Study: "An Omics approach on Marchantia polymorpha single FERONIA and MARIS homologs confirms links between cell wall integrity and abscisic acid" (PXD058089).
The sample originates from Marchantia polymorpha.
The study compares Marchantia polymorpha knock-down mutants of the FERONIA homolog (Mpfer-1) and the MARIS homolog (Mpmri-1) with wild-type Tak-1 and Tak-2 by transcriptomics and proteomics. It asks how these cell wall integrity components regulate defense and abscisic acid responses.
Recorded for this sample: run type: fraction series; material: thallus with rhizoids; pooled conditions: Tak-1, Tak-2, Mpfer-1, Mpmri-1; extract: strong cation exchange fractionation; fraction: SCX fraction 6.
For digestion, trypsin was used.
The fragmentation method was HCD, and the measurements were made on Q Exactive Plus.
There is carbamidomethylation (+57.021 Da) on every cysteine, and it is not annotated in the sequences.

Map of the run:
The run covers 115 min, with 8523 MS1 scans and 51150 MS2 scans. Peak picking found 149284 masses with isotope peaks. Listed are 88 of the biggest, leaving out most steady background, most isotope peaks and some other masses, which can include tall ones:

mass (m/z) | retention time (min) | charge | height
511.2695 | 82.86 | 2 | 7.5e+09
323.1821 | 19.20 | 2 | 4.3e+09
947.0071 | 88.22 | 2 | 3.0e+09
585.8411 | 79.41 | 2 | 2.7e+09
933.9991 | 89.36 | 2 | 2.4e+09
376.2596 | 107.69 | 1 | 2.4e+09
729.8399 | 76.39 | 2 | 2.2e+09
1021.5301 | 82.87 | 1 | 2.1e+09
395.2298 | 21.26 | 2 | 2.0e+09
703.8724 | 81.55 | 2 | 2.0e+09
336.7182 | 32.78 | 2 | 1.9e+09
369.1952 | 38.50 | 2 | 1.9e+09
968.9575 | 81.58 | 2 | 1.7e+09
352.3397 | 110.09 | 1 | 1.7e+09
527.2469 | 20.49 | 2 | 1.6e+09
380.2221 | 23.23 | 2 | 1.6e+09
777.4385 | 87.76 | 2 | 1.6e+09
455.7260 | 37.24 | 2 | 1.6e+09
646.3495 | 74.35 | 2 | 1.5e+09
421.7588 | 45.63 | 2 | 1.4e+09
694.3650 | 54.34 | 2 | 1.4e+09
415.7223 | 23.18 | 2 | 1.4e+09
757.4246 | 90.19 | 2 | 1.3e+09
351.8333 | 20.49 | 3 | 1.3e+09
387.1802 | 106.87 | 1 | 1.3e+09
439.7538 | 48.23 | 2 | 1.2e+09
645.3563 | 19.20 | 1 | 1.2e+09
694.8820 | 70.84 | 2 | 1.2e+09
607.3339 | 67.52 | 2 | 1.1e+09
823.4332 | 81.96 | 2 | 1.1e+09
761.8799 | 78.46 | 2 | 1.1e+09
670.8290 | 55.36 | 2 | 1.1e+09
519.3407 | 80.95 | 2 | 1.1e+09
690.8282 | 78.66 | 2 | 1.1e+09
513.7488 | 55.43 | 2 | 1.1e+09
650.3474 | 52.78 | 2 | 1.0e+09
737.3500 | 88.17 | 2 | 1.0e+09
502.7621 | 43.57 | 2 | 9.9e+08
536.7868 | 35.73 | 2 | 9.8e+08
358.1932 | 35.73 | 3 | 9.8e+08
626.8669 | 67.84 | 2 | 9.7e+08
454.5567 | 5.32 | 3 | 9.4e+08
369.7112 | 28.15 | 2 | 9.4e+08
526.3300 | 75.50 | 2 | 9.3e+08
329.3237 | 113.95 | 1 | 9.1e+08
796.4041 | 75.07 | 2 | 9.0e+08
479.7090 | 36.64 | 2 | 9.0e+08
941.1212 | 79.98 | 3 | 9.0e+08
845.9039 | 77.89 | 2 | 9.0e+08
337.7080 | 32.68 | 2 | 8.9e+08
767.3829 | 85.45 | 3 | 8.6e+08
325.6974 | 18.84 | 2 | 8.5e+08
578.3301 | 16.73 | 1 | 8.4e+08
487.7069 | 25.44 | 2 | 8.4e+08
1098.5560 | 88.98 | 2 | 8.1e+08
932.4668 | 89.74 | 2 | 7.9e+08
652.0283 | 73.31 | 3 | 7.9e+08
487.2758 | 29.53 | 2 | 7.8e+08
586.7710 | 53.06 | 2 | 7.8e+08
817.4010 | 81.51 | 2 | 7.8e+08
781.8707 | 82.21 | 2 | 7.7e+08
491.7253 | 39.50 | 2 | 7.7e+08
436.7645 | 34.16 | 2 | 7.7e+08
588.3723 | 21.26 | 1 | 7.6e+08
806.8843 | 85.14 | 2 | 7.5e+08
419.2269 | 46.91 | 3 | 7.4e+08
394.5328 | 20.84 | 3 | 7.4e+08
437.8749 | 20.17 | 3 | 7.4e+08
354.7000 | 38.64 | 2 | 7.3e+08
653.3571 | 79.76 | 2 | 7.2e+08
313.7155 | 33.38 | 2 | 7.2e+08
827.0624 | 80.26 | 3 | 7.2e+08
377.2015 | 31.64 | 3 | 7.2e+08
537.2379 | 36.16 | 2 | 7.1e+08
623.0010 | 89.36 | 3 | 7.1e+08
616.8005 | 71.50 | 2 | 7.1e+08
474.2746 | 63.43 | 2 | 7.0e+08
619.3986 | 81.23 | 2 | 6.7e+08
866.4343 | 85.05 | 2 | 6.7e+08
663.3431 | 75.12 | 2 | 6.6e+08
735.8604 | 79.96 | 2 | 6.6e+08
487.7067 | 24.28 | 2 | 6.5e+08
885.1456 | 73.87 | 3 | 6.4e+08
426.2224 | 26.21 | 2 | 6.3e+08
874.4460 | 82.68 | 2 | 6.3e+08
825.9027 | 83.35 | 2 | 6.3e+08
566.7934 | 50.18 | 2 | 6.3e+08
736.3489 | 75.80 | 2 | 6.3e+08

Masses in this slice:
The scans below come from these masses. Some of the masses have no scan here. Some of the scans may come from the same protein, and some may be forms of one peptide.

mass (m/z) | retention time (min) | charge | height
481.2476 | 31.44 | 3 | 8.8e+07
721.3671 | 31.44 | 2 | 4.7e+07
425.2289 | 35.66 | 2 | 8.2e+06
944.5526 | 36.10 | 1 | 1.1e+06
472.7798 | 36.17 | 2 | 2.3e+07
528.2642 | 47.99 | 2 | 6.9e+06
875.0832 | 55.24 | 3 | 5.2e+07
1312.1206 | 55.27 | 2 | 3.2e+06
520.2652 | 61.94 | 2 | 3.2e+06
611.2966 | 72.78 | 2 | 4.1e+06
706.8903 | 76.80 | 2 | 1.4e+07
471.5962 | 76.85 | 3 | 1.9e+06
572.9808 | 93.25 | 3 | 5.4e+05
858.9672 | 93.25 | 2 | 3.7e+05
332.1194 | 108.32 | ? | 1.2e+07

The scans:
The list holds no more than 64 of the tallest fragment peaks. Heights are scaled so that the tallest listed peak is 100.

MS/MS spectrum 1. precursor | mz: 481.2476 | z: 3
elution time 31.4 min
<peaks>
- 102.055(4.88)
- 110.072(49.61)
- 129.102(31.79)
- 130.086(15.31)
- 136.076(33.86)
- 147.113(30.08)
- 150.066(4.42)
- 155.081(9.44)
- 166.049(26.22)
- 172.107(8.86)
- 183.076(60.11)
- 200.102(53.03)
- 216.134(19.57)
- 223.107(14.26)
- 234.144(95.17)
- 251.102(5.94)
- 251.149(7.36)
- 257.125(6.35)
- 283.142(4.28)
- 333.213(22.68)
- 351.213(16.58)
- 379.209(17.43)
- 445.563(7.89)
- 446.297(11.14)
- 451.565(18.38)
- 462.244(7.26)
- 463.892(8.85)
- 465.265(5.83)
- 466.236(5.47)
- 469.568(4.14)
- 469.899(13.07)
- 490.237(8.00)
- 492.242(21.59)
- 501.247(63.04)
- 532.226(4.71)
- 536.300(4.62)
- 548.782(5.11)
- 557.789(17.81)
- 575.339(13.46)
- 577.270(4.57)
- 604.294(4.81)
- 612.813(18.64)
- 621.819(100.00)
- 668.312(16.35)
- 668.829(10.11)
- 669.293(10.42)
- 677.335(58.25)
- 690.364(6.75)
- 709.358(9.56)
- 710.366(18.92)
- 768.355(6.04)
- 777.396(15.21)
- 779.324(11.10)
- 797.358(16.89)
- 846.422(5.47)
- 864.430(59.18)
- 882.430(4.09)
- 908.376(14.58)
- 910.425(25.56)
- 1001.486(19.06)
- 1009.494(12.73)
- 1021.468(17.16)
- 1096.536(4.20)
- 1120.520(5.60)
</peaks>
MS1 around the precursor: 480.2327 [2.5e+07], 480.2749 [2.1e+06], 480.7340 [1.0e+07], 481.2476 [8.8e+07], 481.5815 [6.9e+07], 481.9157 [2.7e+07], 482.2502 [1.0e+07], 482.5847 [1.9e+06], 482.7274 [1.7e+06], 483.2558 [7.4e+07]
Matched peaks: imm. E 102.055, imm. H 110.072, y1-H2O 129.102, y1-NH3 130.086, y1 147.113, a2 172.107, b2-NH3 183.076, b2 200.102, y2-H2O 216.134, y2 234.144, int LH 251.149, b3 257.125, y3 333.213, int GALH 379.209, y4 446.297, y9-H2O^2 492.242, y9^2 501.247, y10-H2O^2 548.782, y10^2 557.789, y5 575.339, y12-H2O^2 612.813, y12^2 621.819, y13-NH3^2 677.335, y6 690.364, y7 777.396, y8-H2O 846.422, y8 864.430, y9 1001.486
Top candidate: AQGALHSSDELVSK
P(correct): 0.99
Could also be: none close
From: glutamate synthase (NADH) (Mp_1g25420, A0AAF6AU64)

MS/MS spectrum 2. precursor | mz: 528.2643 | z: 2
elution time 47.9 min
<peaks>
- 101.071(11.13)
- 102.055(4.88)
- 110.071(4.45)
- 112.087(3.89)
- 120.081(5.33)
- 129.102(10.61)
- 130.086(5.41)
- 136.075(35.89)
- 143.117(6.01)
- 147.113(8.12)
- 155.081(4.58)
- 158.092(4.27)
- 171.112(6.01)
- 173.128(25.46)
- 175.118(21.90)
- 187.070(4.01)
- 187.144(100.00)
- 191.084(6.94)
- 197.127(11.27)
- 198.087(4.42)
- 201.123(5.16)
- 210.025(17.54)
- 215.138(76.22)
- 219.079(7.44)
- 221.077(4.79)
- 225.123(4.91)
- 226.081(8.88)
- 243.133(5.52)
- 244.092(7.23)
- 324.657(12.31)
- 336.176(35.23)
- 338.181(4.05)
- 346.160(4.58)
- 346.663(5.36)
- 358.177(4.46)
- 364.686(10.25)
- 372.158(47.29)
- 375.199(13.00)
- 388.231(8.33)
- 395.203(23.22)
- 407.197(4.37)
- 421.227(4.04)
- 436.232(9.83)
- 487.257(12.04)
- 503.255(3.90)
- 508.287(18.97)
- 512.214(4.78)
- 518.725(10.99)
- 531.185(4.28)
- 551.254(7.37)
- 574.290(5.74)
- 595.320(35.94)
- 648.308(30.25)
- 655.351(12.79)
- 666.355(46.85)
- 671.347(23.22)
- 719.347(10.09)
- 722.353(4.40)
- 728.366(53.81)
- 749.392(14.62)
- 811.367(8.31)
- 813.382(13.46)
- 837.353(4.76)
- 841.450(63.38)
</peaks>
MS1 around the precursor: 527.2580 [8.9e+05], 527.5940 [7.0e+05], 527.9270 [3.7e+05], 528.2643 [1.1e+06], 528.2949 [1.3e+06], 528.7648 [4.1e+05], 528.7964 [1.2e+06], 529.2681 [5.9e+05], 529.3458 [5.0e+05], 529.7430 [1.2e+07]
Matched peaks: a1 102.055, imm. R-NH3 112.087, imm. Y 136.075, y1-NH3 158.092, y1 175.118, a2 215.138, b2-H2O 225.123, b2 243.133, y2 338.181, b3-H2O 372.158, y7-CH4SO^2 375.199, y3 395.203, y7^2 407.197, y4 508.287, y5 595.320, y6 666.355, y7-CH4SO 749.392
Top candidate: EIM[+15.9949]ASLGYR
P(correct): 0.99
Could also be: none close
From: glutamate synthase (NADH) (Mp_1g25420, A0AAF6AU64)
Apparently also in the isolation window: TILGPADNVR [z=2] - y3 388.231, y4 503.255, y5 574.290, y6 671.347, y7 728.366, y8 841.450

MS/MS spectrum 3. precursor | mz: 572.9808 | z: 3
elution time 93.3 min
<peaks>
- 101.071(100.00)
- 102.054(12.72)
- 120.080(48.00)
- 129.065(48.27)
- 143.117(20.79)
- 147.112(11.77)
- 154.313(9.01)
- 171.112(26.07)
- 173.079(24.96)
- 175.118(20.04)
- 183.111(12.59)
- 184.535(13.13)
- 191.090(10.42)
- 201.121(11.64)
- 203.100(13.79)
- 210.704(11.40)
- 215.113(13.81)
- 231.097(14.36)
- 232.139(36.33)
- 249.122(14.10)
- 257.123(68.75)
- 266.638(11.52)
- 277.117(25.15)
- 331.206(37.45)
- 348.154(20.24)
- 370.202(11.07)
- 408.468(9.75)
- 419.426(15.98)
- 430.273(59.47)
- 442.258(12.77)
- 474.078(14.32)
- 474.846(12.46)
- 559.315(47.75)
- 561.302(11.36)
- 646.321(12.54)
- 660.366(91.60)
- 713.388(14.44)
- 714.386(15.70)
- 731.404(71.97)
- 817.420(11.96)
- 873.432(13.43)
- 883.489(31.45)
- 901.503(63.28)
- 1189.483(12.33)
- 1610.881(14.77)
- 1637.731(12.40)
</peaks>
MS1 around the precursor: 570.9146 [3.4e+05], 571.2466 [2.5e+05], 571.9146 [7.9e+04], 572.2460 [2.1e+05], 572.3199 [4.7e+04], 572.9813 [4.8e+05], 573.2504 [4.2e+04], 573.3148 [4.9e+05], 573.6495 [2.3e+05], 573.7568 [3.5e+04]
Matched peaks: a2 101.071, imm. E 102.054, imm. F 120.080, b2 129.065, int AV-CO 143.117, int AV 171.112, y1 175.118, int TE-CO 203.100, y2-NH3 215.113, int TE 231.097, y2 232.139, int FE-CO 249.122, b3 257.123, int FE 277.117, y3 331.206, int FEA 348.154, b4 370.202, y4 430.273, y5 559.315, b6 646.321, y6 660.366, y7-H2O 713.388, y7 731.404, b9 873.432, y9-H2O 883.489, y9 901.503
Top candidate: GAQIFEAVGLATEVVGR
P(correct): 0.99
Could also be: none close
From: glutamate synthase (NADH) (Mp_1g25420, A0AAF6AU64)

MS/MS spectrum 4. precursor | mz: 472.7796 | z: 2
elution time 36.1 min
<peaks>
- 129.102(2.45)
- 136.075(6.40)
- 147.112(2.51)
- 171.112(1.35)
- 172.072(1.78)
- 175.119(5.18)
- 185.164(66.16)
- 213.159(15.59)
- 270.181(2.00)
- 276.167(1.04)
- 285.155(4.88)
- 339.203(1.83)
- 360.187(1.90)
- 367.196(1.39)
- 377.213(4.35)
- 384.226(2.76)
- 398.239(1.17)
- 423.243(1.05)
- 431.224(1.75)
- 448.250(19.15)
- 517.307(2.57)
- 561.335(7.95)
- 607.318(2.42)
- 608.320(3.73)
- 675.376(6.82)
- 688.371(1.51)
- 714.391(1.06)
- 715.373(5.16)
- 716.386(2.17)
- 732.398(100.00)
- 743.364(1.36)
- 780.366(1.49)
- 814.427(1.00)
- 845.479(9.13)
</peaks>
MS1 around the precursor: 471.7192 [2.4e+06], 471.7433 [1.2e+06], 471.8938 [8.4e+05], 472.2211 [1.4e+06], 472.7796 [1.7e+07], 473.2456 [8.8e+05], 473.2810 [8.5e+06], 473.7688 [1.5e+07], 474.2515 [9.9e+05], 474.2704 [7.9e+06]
Matched peaks: int IG 171.112, int GN 172.072, y1 175.119, a2 185.164, b2 213.159, b3 270.181, y2 276.167, int IGN 285.155, y3-NH3 360.187, b4-NH3 367.196, y3 377.213, b4 384.226, int IGNI 398.239, y8^2 423.243, y4-NH3 431.224, y4 448.250, y5 561.335, y6 675.376, y7-H2O 714.391, y7-NH3 715.373, y7 732.398, y8 845.479
Top candidate: VIGNIATTR
P(correct): 0.99
Could also be: none close
From: glutamate synthase (NADH) (Mp_1g25420, A0AAF6AU64)

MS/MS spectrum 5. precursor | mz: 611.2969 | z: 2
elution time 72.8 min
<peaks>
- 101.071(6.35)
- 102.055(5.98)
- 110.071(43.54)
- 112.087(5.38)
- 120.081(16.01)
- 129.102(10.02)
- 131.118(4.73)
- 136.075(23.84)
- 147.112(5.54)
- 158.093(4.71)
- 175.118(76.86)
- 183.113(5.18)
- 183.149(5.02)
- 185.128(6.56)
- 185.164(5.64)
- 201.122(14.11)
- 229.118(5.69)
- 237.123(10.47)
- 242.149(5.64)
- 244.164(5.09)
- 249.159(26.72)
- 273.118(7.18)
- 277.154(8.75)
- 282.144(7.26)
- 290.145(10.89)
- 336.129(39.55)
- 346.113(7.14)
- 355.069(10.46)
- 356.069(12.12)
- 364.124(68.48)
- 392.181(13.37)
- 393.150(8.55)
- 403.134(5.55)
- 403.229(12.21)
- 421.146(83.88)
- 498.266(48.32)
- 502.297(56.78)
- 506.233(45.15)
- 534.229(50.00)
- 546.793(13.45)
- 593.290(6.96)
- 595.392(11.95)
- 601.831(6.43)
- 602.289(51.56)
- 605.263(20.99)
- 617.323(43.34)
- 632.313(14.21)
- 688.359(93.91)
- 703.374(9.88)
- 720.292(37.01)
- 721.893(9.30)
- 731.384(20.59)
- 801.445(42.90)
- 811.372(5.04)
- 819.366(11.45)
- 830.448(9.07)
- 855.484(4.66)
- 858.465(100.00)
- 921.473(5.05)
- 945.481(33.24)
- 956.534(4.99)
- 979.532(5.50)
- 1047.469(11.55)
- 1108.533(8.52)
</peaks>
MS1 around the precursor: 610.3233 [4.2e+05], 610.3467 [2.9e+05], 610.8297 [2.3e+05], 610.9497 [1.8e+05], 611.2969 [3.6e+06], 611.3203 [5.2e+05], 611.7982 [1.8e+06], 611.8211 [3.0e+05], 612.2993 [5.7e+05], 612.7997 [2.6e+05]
Matched peaks: imm. Q 101.071, imm. H 110.071, imm. R-NH3 112.087, y1-NH3 158.093, y1 175.118, int LA 185.128, int LD-CO 201.122, int LD 229.118, int GLA 242.149, y2-NH3 273.118, y2 290.145, a3 336.129, b3-H2O 346.113, b3 364.124, a4 393.150, b4-H2O 403.134, y3 403.229, b4 421.146, y9^2 498.266, y4 502.297, a5 506.233, b5 534.229, p-H2O^2 602.289, b6 605.263, y5 617.323, y6 688.359, b7 720.292, y7 801.445, b8 819.366, y8 858.465, b10 1047.469
Top candidate: [-17.0265]-QDHGLADVLDR
P(correct): 0.99
Could also be: none close
From: glutamate synthase (NADH) (Mp_1g25420, A0AAF6AU64)

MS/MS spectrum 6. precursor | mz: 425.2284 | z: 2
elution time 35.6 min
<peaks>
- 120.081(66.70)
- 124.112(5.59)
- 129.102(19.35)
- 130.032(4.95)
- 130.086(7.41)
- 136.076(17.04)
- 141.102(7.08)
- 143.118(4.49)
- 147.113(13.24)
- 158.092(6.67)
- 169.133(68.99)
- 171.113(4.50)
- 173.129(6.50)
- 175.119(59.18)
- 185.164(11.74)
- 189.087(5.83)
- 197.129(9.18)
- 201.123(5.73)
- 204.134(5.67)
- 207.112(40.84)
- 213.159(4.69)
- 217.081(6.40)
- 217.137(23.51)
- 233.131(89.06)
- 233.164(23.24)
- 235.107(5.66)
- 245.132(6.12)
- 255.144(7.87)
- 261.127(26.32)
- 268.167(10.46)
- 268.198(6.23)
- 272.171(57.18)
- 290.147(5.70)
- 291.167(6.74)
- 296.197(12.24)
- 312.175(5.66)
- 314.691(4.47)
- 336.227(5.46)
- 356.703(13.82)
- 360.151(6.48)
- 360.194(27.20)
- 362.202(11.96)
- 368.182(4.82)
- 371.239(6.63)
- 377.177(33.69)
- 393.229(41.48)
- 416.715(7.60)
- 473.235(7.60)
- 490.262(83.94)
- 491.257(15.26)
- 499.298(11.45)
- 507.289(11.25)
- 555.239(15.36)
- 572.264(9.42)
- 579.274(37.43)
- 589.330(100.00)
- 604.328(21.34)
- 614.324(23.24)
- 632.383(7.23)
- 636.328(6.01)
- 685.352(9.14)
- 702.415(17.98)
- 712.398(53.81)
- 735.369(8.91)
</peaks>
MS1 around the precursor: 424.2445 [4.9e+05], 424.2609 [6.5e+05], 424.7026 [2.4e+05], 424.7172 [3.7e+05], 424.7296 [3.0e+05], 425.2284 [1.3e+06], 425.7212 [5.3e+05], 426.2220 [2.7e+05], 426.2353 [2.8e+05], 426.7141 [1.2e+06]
Matched peaks: y1-NH3 158.092, y1 175.119, b2-CH4SO 197.129, a2 233.131, b2 261.127, y2 290.147, b3-CH4SO 296.197, y3-NH3 360.151, b3 360.194, y3 377.177, p-CH4SO^2 393.229, p-NH3^2 416.715, y4-NH3 473.235, y4 490.262, y5 589.330, y6 702.415
Top candidate: M[+15.9949]LVLSDR
P(correct): 0.99
Could also be: none close
From: glutamate synthase (NADH) (Mp_1g25420, A0AAF6AU64)

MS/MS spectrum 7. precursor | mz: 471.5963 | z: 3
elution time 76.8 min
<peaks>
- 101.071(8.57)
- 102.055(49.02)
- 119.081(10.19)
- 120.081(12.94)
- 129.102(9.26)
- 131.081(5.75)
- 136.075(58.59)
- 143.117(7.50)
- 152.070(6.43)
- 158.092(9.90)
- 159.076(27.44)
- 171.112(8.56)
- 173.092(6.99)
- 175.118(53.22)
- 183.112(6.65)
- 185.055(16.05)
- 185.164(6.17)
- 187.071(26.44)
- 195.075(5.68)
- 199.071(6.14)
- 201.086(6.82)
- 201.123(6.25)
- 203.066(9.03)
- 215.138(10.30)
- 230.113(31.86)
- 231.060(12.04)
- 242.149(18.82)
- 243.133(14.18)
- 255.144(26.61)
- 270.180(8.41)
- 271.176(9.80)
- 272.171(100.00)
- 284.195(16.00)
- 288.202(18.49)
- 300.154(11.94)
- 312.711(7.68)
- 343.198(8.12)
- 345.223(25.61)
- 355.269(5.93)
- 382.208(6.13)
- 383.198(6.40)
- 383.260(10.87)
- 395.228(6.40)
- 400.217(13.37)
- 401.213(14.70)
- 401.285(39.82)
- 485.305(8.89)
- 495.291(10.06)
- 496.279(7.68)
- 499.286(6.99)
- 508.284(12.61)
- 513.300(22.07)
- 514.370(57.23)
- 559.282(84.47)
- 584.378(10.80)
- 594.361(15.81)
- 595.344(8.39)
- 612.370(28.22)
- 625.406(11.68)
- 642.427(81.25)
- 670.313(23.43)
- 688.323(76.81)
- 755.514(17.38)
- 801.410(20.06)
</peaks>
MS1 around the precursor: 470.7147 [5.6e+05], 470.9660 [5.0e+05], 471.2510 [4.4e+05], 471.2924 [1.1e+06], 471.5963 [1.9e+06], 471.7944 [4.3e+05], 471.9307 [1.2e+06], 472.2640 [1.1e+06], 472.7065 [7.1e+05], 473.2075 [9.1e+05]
Matched peaks: imm. Q 101.071, imm. E 102.055, int SA-CO 131.081, int IG-CO 143.117, y1-NH3 158.092, int SA 159.076, int IG 171.112, int AE-CO 173.092, y1 175.118, int AE 201.086, int IE-CO 215.138, b2 230.113, int QI 242.149, int IE 243.133, y2-NH3 255.144, int GLV 270.180, y2 272.171, int IGL 284.195, b3 343.198, b4-H2O 382.208, y11^3 395.228, b4 400.217, y3 401.213, a5 485.305, b5-H2O 495.291, b5-NH3 496.279, b5 513.300, y5 559.282, a6 584.378, b6-H2O 594.361, b6-NH3 595.344, b6 612.370, y6-H2O 670.313, y6 688.323, y7 801.410
Top candidate: TQIGLVIESAEPR
P(correct): 0.99
Could also be: none close
From: glutamate synthase (NADH) (Mp_1g25420, A0AAF6AU64)
Apparently also in the isolation window: DAIQIIIR [z=2] - b2 187.071, y2 288.202, b3 300.154, y3 401.285, y4 514.370, y5 642.427, y6 755.514

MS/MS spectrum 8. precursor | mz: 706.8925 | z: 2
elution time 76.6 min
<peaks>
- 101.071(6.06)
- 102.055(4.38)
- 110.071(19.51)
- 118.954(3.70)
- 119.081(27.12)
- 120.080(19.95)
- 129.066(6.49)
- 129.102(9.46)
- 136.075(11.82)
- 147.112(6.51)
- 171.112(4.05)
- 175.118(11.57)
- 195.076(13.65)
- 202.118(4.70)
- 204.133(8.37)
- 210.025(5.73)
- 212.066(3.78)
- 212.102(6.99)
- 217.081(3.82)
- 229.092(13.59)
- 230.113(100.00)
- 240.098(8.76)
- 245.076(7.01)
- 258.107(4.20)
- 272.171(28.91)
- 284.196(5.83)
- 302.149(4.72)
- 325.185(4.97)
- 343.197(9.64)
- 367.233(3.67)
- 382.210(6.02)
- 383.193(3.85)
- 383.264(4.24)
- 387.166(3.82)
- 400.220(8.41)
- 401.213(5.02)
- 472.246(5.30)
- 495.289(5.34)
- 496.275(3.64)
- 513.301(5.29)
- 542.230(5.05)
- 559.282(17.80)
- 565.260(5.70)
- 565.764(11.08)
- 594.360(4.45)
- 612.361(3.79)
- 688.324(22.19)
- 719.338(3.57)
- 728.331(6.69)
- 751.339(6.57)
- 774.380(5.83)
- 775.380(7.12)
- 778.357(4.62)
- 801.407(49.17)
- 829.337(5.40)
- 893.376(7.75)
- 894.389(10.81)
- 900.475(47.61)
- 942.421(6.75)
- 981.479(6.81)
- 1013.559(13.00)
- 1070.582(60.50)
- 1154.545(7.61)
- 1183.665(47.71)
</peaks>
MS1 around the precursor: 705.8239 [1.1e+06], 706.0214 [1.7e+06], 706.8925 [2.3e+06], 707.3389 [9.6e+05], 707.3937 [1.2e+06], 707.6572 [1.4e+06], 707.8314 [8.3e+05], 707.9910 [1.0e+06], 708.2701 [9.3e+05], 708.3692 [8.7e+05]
The same neutral mass as scan 7, at another charge and at about the same time. Shared peaks include scan 7's b4, b5, y1, y2, y3, y5, y6 and y7.
Matched peaks: imm. Q 101.071, imm. E 102.055, int IG 171.112, y1 175.118, a2 202.118, b2-H2O 212.102, int ES 217.081, b2 230.113, y2 272.171, int IGL 284.196, b3-H2O 325.185, b3 343.197, b4-H2O 382.210, b4-NH3 383.193, int IGLV 383.264, b4 400.220, y3 401.213, y4 472.246, b5-H2O 495.289, b5-NH3 496.275, b5 513.301, y5 559.282, b6-H2O 594.360, y6 688.324, y7 801.407, y8 900.475, y9 1013.559, y10 1070.582, y11 1183.665
Top candidate: TQIGLVIESAEPR
P(correct): 0.99
Could also be: none close
From: glutamate synthase (NADH) (Mp_1g25420, A0AAF6AU64)

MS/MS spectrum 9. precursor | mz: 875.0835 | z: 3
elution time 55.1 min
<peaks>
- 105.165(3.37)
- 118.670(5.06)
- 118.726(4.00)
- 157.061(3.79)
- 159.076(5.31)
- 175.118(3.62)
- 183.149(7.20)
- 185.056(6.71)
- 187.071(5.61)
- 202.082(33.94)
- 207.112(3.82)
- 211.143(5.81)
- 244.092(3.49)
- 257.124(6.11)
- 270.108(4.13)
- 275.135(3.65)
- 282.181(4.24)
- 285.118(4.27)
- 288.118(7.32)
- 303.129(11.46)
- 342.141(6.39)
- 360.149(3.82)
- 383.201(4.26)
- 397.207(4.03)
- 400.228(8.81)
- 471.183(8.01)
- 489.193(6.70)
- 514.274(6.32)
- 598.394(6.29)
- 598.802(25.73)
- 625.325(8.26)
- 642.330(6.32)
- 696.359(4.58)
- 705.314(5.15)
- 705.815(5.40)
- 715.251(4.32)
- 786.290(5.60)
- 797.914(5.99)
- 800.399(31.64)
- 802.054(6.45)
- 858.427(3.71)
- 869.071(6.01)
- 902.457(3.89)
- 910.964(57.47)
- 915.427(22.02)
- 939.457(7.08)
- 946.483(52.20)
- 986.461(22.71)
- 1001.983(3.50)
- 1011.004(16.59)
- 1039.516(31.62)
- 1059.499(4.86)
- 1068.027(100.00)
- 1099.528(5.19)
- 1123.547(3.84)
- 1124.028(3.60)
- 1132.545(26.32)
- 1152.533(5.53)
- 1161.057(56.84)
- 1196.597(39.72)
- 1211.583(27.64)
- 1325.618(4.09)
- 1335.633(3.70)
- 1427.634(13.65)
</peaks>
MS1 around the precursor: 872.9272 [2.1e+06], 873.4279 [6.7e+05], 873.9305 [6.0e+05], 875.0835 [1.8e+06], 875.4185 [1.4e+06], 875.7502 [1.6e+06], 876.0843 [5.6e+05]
Matched peaks: int TG 159.076, y1 175.118, int PL-CO 183.149, b2-NH3 185.056, int GE 187.071, b2 202.082, int PL 211.143, int GEG 244.092, int TGE-H2O 270.108, a3 275.135, int PLA 282.181, b3-H2O 285.118, int TGE 288.118, b3 303.129, b4-H2O 342.141, b4 360.149, y3-NH3 383.201, int PLAD 397.207, y3 400.228, b5-H2O 471.183, b5 489.193, y4 514.274, y11^2 598.802, int PERLE 625.325, y5 642.330, b14-H2O^2 705.314, b14-NH3^2 705.815, b8-NH3 715.251, b9-NH3 786.290, y14^2 797.914, y7 800.399, p-H2O^3 869.071, y16-NH3^2 902.457, y16^2 910.964, y8 915.427, y17^2 946.483, y9 986.461, y18^2 1011.004, y19^2 1039.516, y20^2 1068.027, y21-H2O^2 1123.547, y21-NH3^2 1124.028, y21^2 1132.545, y11 1196.597, y23^2 1211.583, b14 1427.634
Top candidate: SNTGEGGEAPERLEPLADGTQNPQR
P(correct): 0.99
Could also be: none close
From: glutamate synthase (NADH) (Mp_1g25420, A0AAF6AU64)

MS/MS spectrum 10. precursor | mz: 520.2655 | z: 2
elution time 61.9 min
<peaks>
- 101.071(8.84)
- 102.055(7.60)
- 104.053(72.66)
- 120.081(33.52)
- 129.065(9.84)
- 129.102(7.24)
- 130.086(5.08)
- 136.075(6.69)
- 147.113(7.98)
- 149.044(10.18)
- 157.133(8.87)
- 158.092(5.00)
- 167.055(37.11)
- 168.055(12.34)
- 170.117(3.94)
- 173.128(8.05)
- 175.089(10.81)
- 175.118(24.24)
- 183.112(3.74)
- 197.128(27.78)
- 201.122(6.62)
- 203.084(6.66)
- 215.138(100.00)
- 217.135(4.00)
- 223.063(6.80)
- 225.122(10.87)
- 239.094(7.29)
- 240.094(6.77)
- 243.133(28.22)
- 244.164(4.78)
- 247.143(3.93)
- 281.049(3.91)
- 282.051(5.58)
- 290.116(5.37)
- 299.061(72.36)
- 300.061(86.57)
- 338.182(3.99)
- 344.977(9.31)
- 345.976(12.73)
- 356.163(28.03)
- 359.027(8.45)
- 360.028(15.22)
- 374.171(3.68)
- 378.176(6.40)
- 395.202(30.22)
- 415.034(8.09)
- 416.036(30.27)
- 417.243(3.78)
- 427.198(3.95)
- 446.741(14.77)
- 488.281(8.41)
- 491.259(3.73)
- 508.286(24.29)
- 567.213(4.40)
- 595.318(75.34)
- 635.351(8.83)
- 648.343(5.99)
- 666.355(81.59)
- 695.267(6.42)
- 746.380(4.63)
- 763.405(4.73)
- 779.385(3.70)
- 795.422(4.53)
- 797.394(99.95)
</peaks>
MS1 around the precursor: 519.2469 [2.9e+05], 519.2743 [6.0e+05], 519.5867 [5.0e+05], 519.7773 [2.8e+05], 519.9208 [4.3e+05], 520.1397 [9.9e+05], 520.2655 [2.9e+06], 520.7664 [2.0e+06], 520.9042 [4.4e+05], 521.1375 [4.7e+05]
Relative to scan 2, the neutral mass is about 16.00 Da lighter. The peaks in common include that scan's b2, y1, y2, y3, y4, y5 and y6.
Matched peaks: a1 102.055, imm. M 104.053, imm. Y 136.075, y1-NH3 158.092, int SL-CO 173.128, int MA-CO 175.089, y1 175.118, int SL-H2O 183.112, int SL 201.122, int MA 203.084, a2 215.138, b2-H2O 225.122, b2 243.133, int MAS 290.116, y2 338.182, b3-H2O 356.163, b3 374.171, y3-NH3 378.176, y3 395.202, b4-H2O 427.198, y8-H2O^2 446.741, y4-NH3 491.259, y4 508.286, y5 595.318, y6-H2O 648.343, y6 666.355, y7-H2O 779.385, y7 797.394
Top candidate: EIMASLGYR
P(correct): 0.99
Could also be: none close
From: glutamate synthase (NADH) (Mp_1g25420, A0AAF6AU64)

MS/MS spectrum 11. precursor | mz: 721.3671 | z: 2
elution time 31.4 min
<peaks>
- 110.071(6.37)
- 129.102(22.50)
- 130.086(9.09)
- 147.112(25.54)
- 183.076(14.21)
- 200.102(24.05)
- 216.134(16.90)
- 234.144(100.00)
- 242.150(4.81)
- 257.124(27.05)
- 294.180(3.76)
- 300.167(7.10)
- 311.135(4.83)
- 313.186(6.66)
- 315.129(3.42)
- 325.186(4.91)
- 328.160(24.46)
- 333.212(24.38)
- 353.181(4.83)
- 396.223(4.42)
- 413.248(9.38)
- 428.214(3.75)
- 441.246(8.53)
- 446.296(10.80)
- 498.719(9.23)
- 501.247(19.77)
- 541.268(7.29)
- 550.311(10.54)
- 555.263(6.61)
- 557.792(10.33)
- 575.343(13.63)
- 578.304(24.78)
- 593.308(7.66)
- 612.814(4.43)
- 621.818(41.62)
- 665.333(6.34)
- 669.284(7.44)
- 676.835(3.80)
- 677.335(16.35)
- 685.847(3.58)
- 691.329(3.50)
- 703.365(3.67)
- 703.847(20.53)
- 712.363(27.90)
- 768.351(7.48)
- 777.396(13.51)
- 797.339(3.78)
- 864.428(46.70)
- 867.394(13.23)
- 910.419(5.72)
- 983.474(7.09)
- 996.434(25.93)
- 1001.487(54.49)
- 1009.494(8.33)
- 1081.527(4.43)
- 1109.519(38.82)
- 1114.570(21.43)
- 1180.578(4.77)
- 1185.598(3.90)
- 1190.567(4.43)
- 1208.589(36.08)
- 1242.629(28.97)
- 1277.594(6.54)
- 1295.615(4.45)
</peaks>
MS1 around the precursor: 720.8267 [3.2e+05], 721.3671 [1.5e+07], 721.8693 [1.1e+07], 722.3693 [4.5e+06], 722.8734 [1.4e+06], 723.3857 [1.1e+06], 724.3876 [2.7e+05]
Same neutral mass as scan 1, in a different charge state and at about the same time. The peaks in common include that scan's y4, y5, y7, y8, y9, y9^2, y10^2 and y12^2.
Matched peaks: imm. H 110.071, y1-H2O 129.102, y1-NH3 130.086, y1 147.112, b2-NH3 183.076, b2 200.102, y2-H2O 216.134, y2 234.144, int GAL 242.150, b3 257.124, a4 300.167, b4-NH3 311.135, b4 328.160, y3 333.212, a5 413.248, b5 441.246, y4 446.296, b10^2 498.719, y9^2 501.247, a6 550.311, b11^2 555.263, y10^2 557.792, y5 575.343, b6 578.304, y11^2 593.308, y12-H2O^2 612.814, y12^2 621.818, b7 665.333, y13-NH3^2 677.335, y13^2 685.847, p-H2O^2 712.363, y7 777.396, y8 864.428, b9 867.394, y9-H2O 983.474, b10 996.434, y9 1001.487, a11 1081.527, b11 1109.519, y10 1114.570, y11 1185.598, b12-H2O 1190.567, b12 1208.589, y12 1242.629, b13 1295.615
Top candidate: AQGALHSSDELVSK
P(correct): 0.99
Could also be: none close
From: glutamate synthase (NADH) (Mp_1g25420, A0AAF6AU64)

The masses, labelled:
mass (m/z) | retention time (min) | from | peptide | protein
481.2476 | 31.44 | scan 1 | AQGALHSSDELVSK | glutamate synthase (NADH) (A0AAF6AU64)
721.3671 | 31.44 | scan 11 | AQGALHSSDELVSK | glutamate synthase (NADH) (A0AAF6AU64)
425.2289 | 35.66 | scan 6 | M[+15.9949]LVLSDR | glutamate synthase (NADH) (A0AAF6AU64)
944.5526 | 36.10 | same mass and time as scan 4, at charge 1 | VIGNIATTR | glutamate synthase (NADH) (A0AAF6AU64)
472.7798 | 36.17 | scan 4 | VIGNIATTR | glutamate synthase (NADH) (A0AAF6AU64)
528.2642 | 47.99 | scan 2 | EIM[+15.9949]ASLGYR | glutamate synthase (NADH) (A0AAF6AU64)
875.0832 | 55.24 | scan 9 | SNTGEGGEAPERLEPLADGTQNPQR | glutamate synthase (NADH) (A0AAF6AU64)
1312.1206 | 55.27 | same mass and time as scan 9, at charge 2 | SNTGEGGEAPERLEPLADGTQNPQR | glutamate synthase (NADH) (A0AAF6AU64)
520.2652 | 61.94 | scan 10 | EIMASLGYR | glutamate synthase (NADH) (A0AAF6AU64)
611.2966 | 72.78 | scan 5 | [-17.0265]-QDHGLADVLDR | glutamate synthase (NADH) (A0AAF6AU64)
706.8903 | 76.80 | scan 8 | TQIGLVIESAEPR | glutamate synthase (NADH) (A0AAF6AU64)
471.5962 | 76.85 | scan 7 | TQIGLVIESAEPR | glutamate synthase (NADH) (A0AAF6AU64)
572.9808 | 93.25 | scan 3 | GAQIFEAVGLATEVVGR | glutamate synthase (NADH) (A0AAF6AU64)
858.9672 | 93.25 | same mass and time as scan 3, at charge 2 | GAQIFEAVGLATEVVGR | glutamate synthase (NADH) (A0AAF6AU64)
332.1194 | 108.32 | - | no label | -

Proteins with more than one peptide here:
- Scans 1, 2, 3, 4, 5, 6, 7, 8, 9, 10 and 11: 8 peptides of glutamate synthase (NADH) (Mp_1g25420, A0AAF6AU64). These scans cover residues 772-778, 807-819, 857-870, 896-912, 1067-1091, 1136-1144, 1335-1343 and 1395-1405 of its 2331 residues.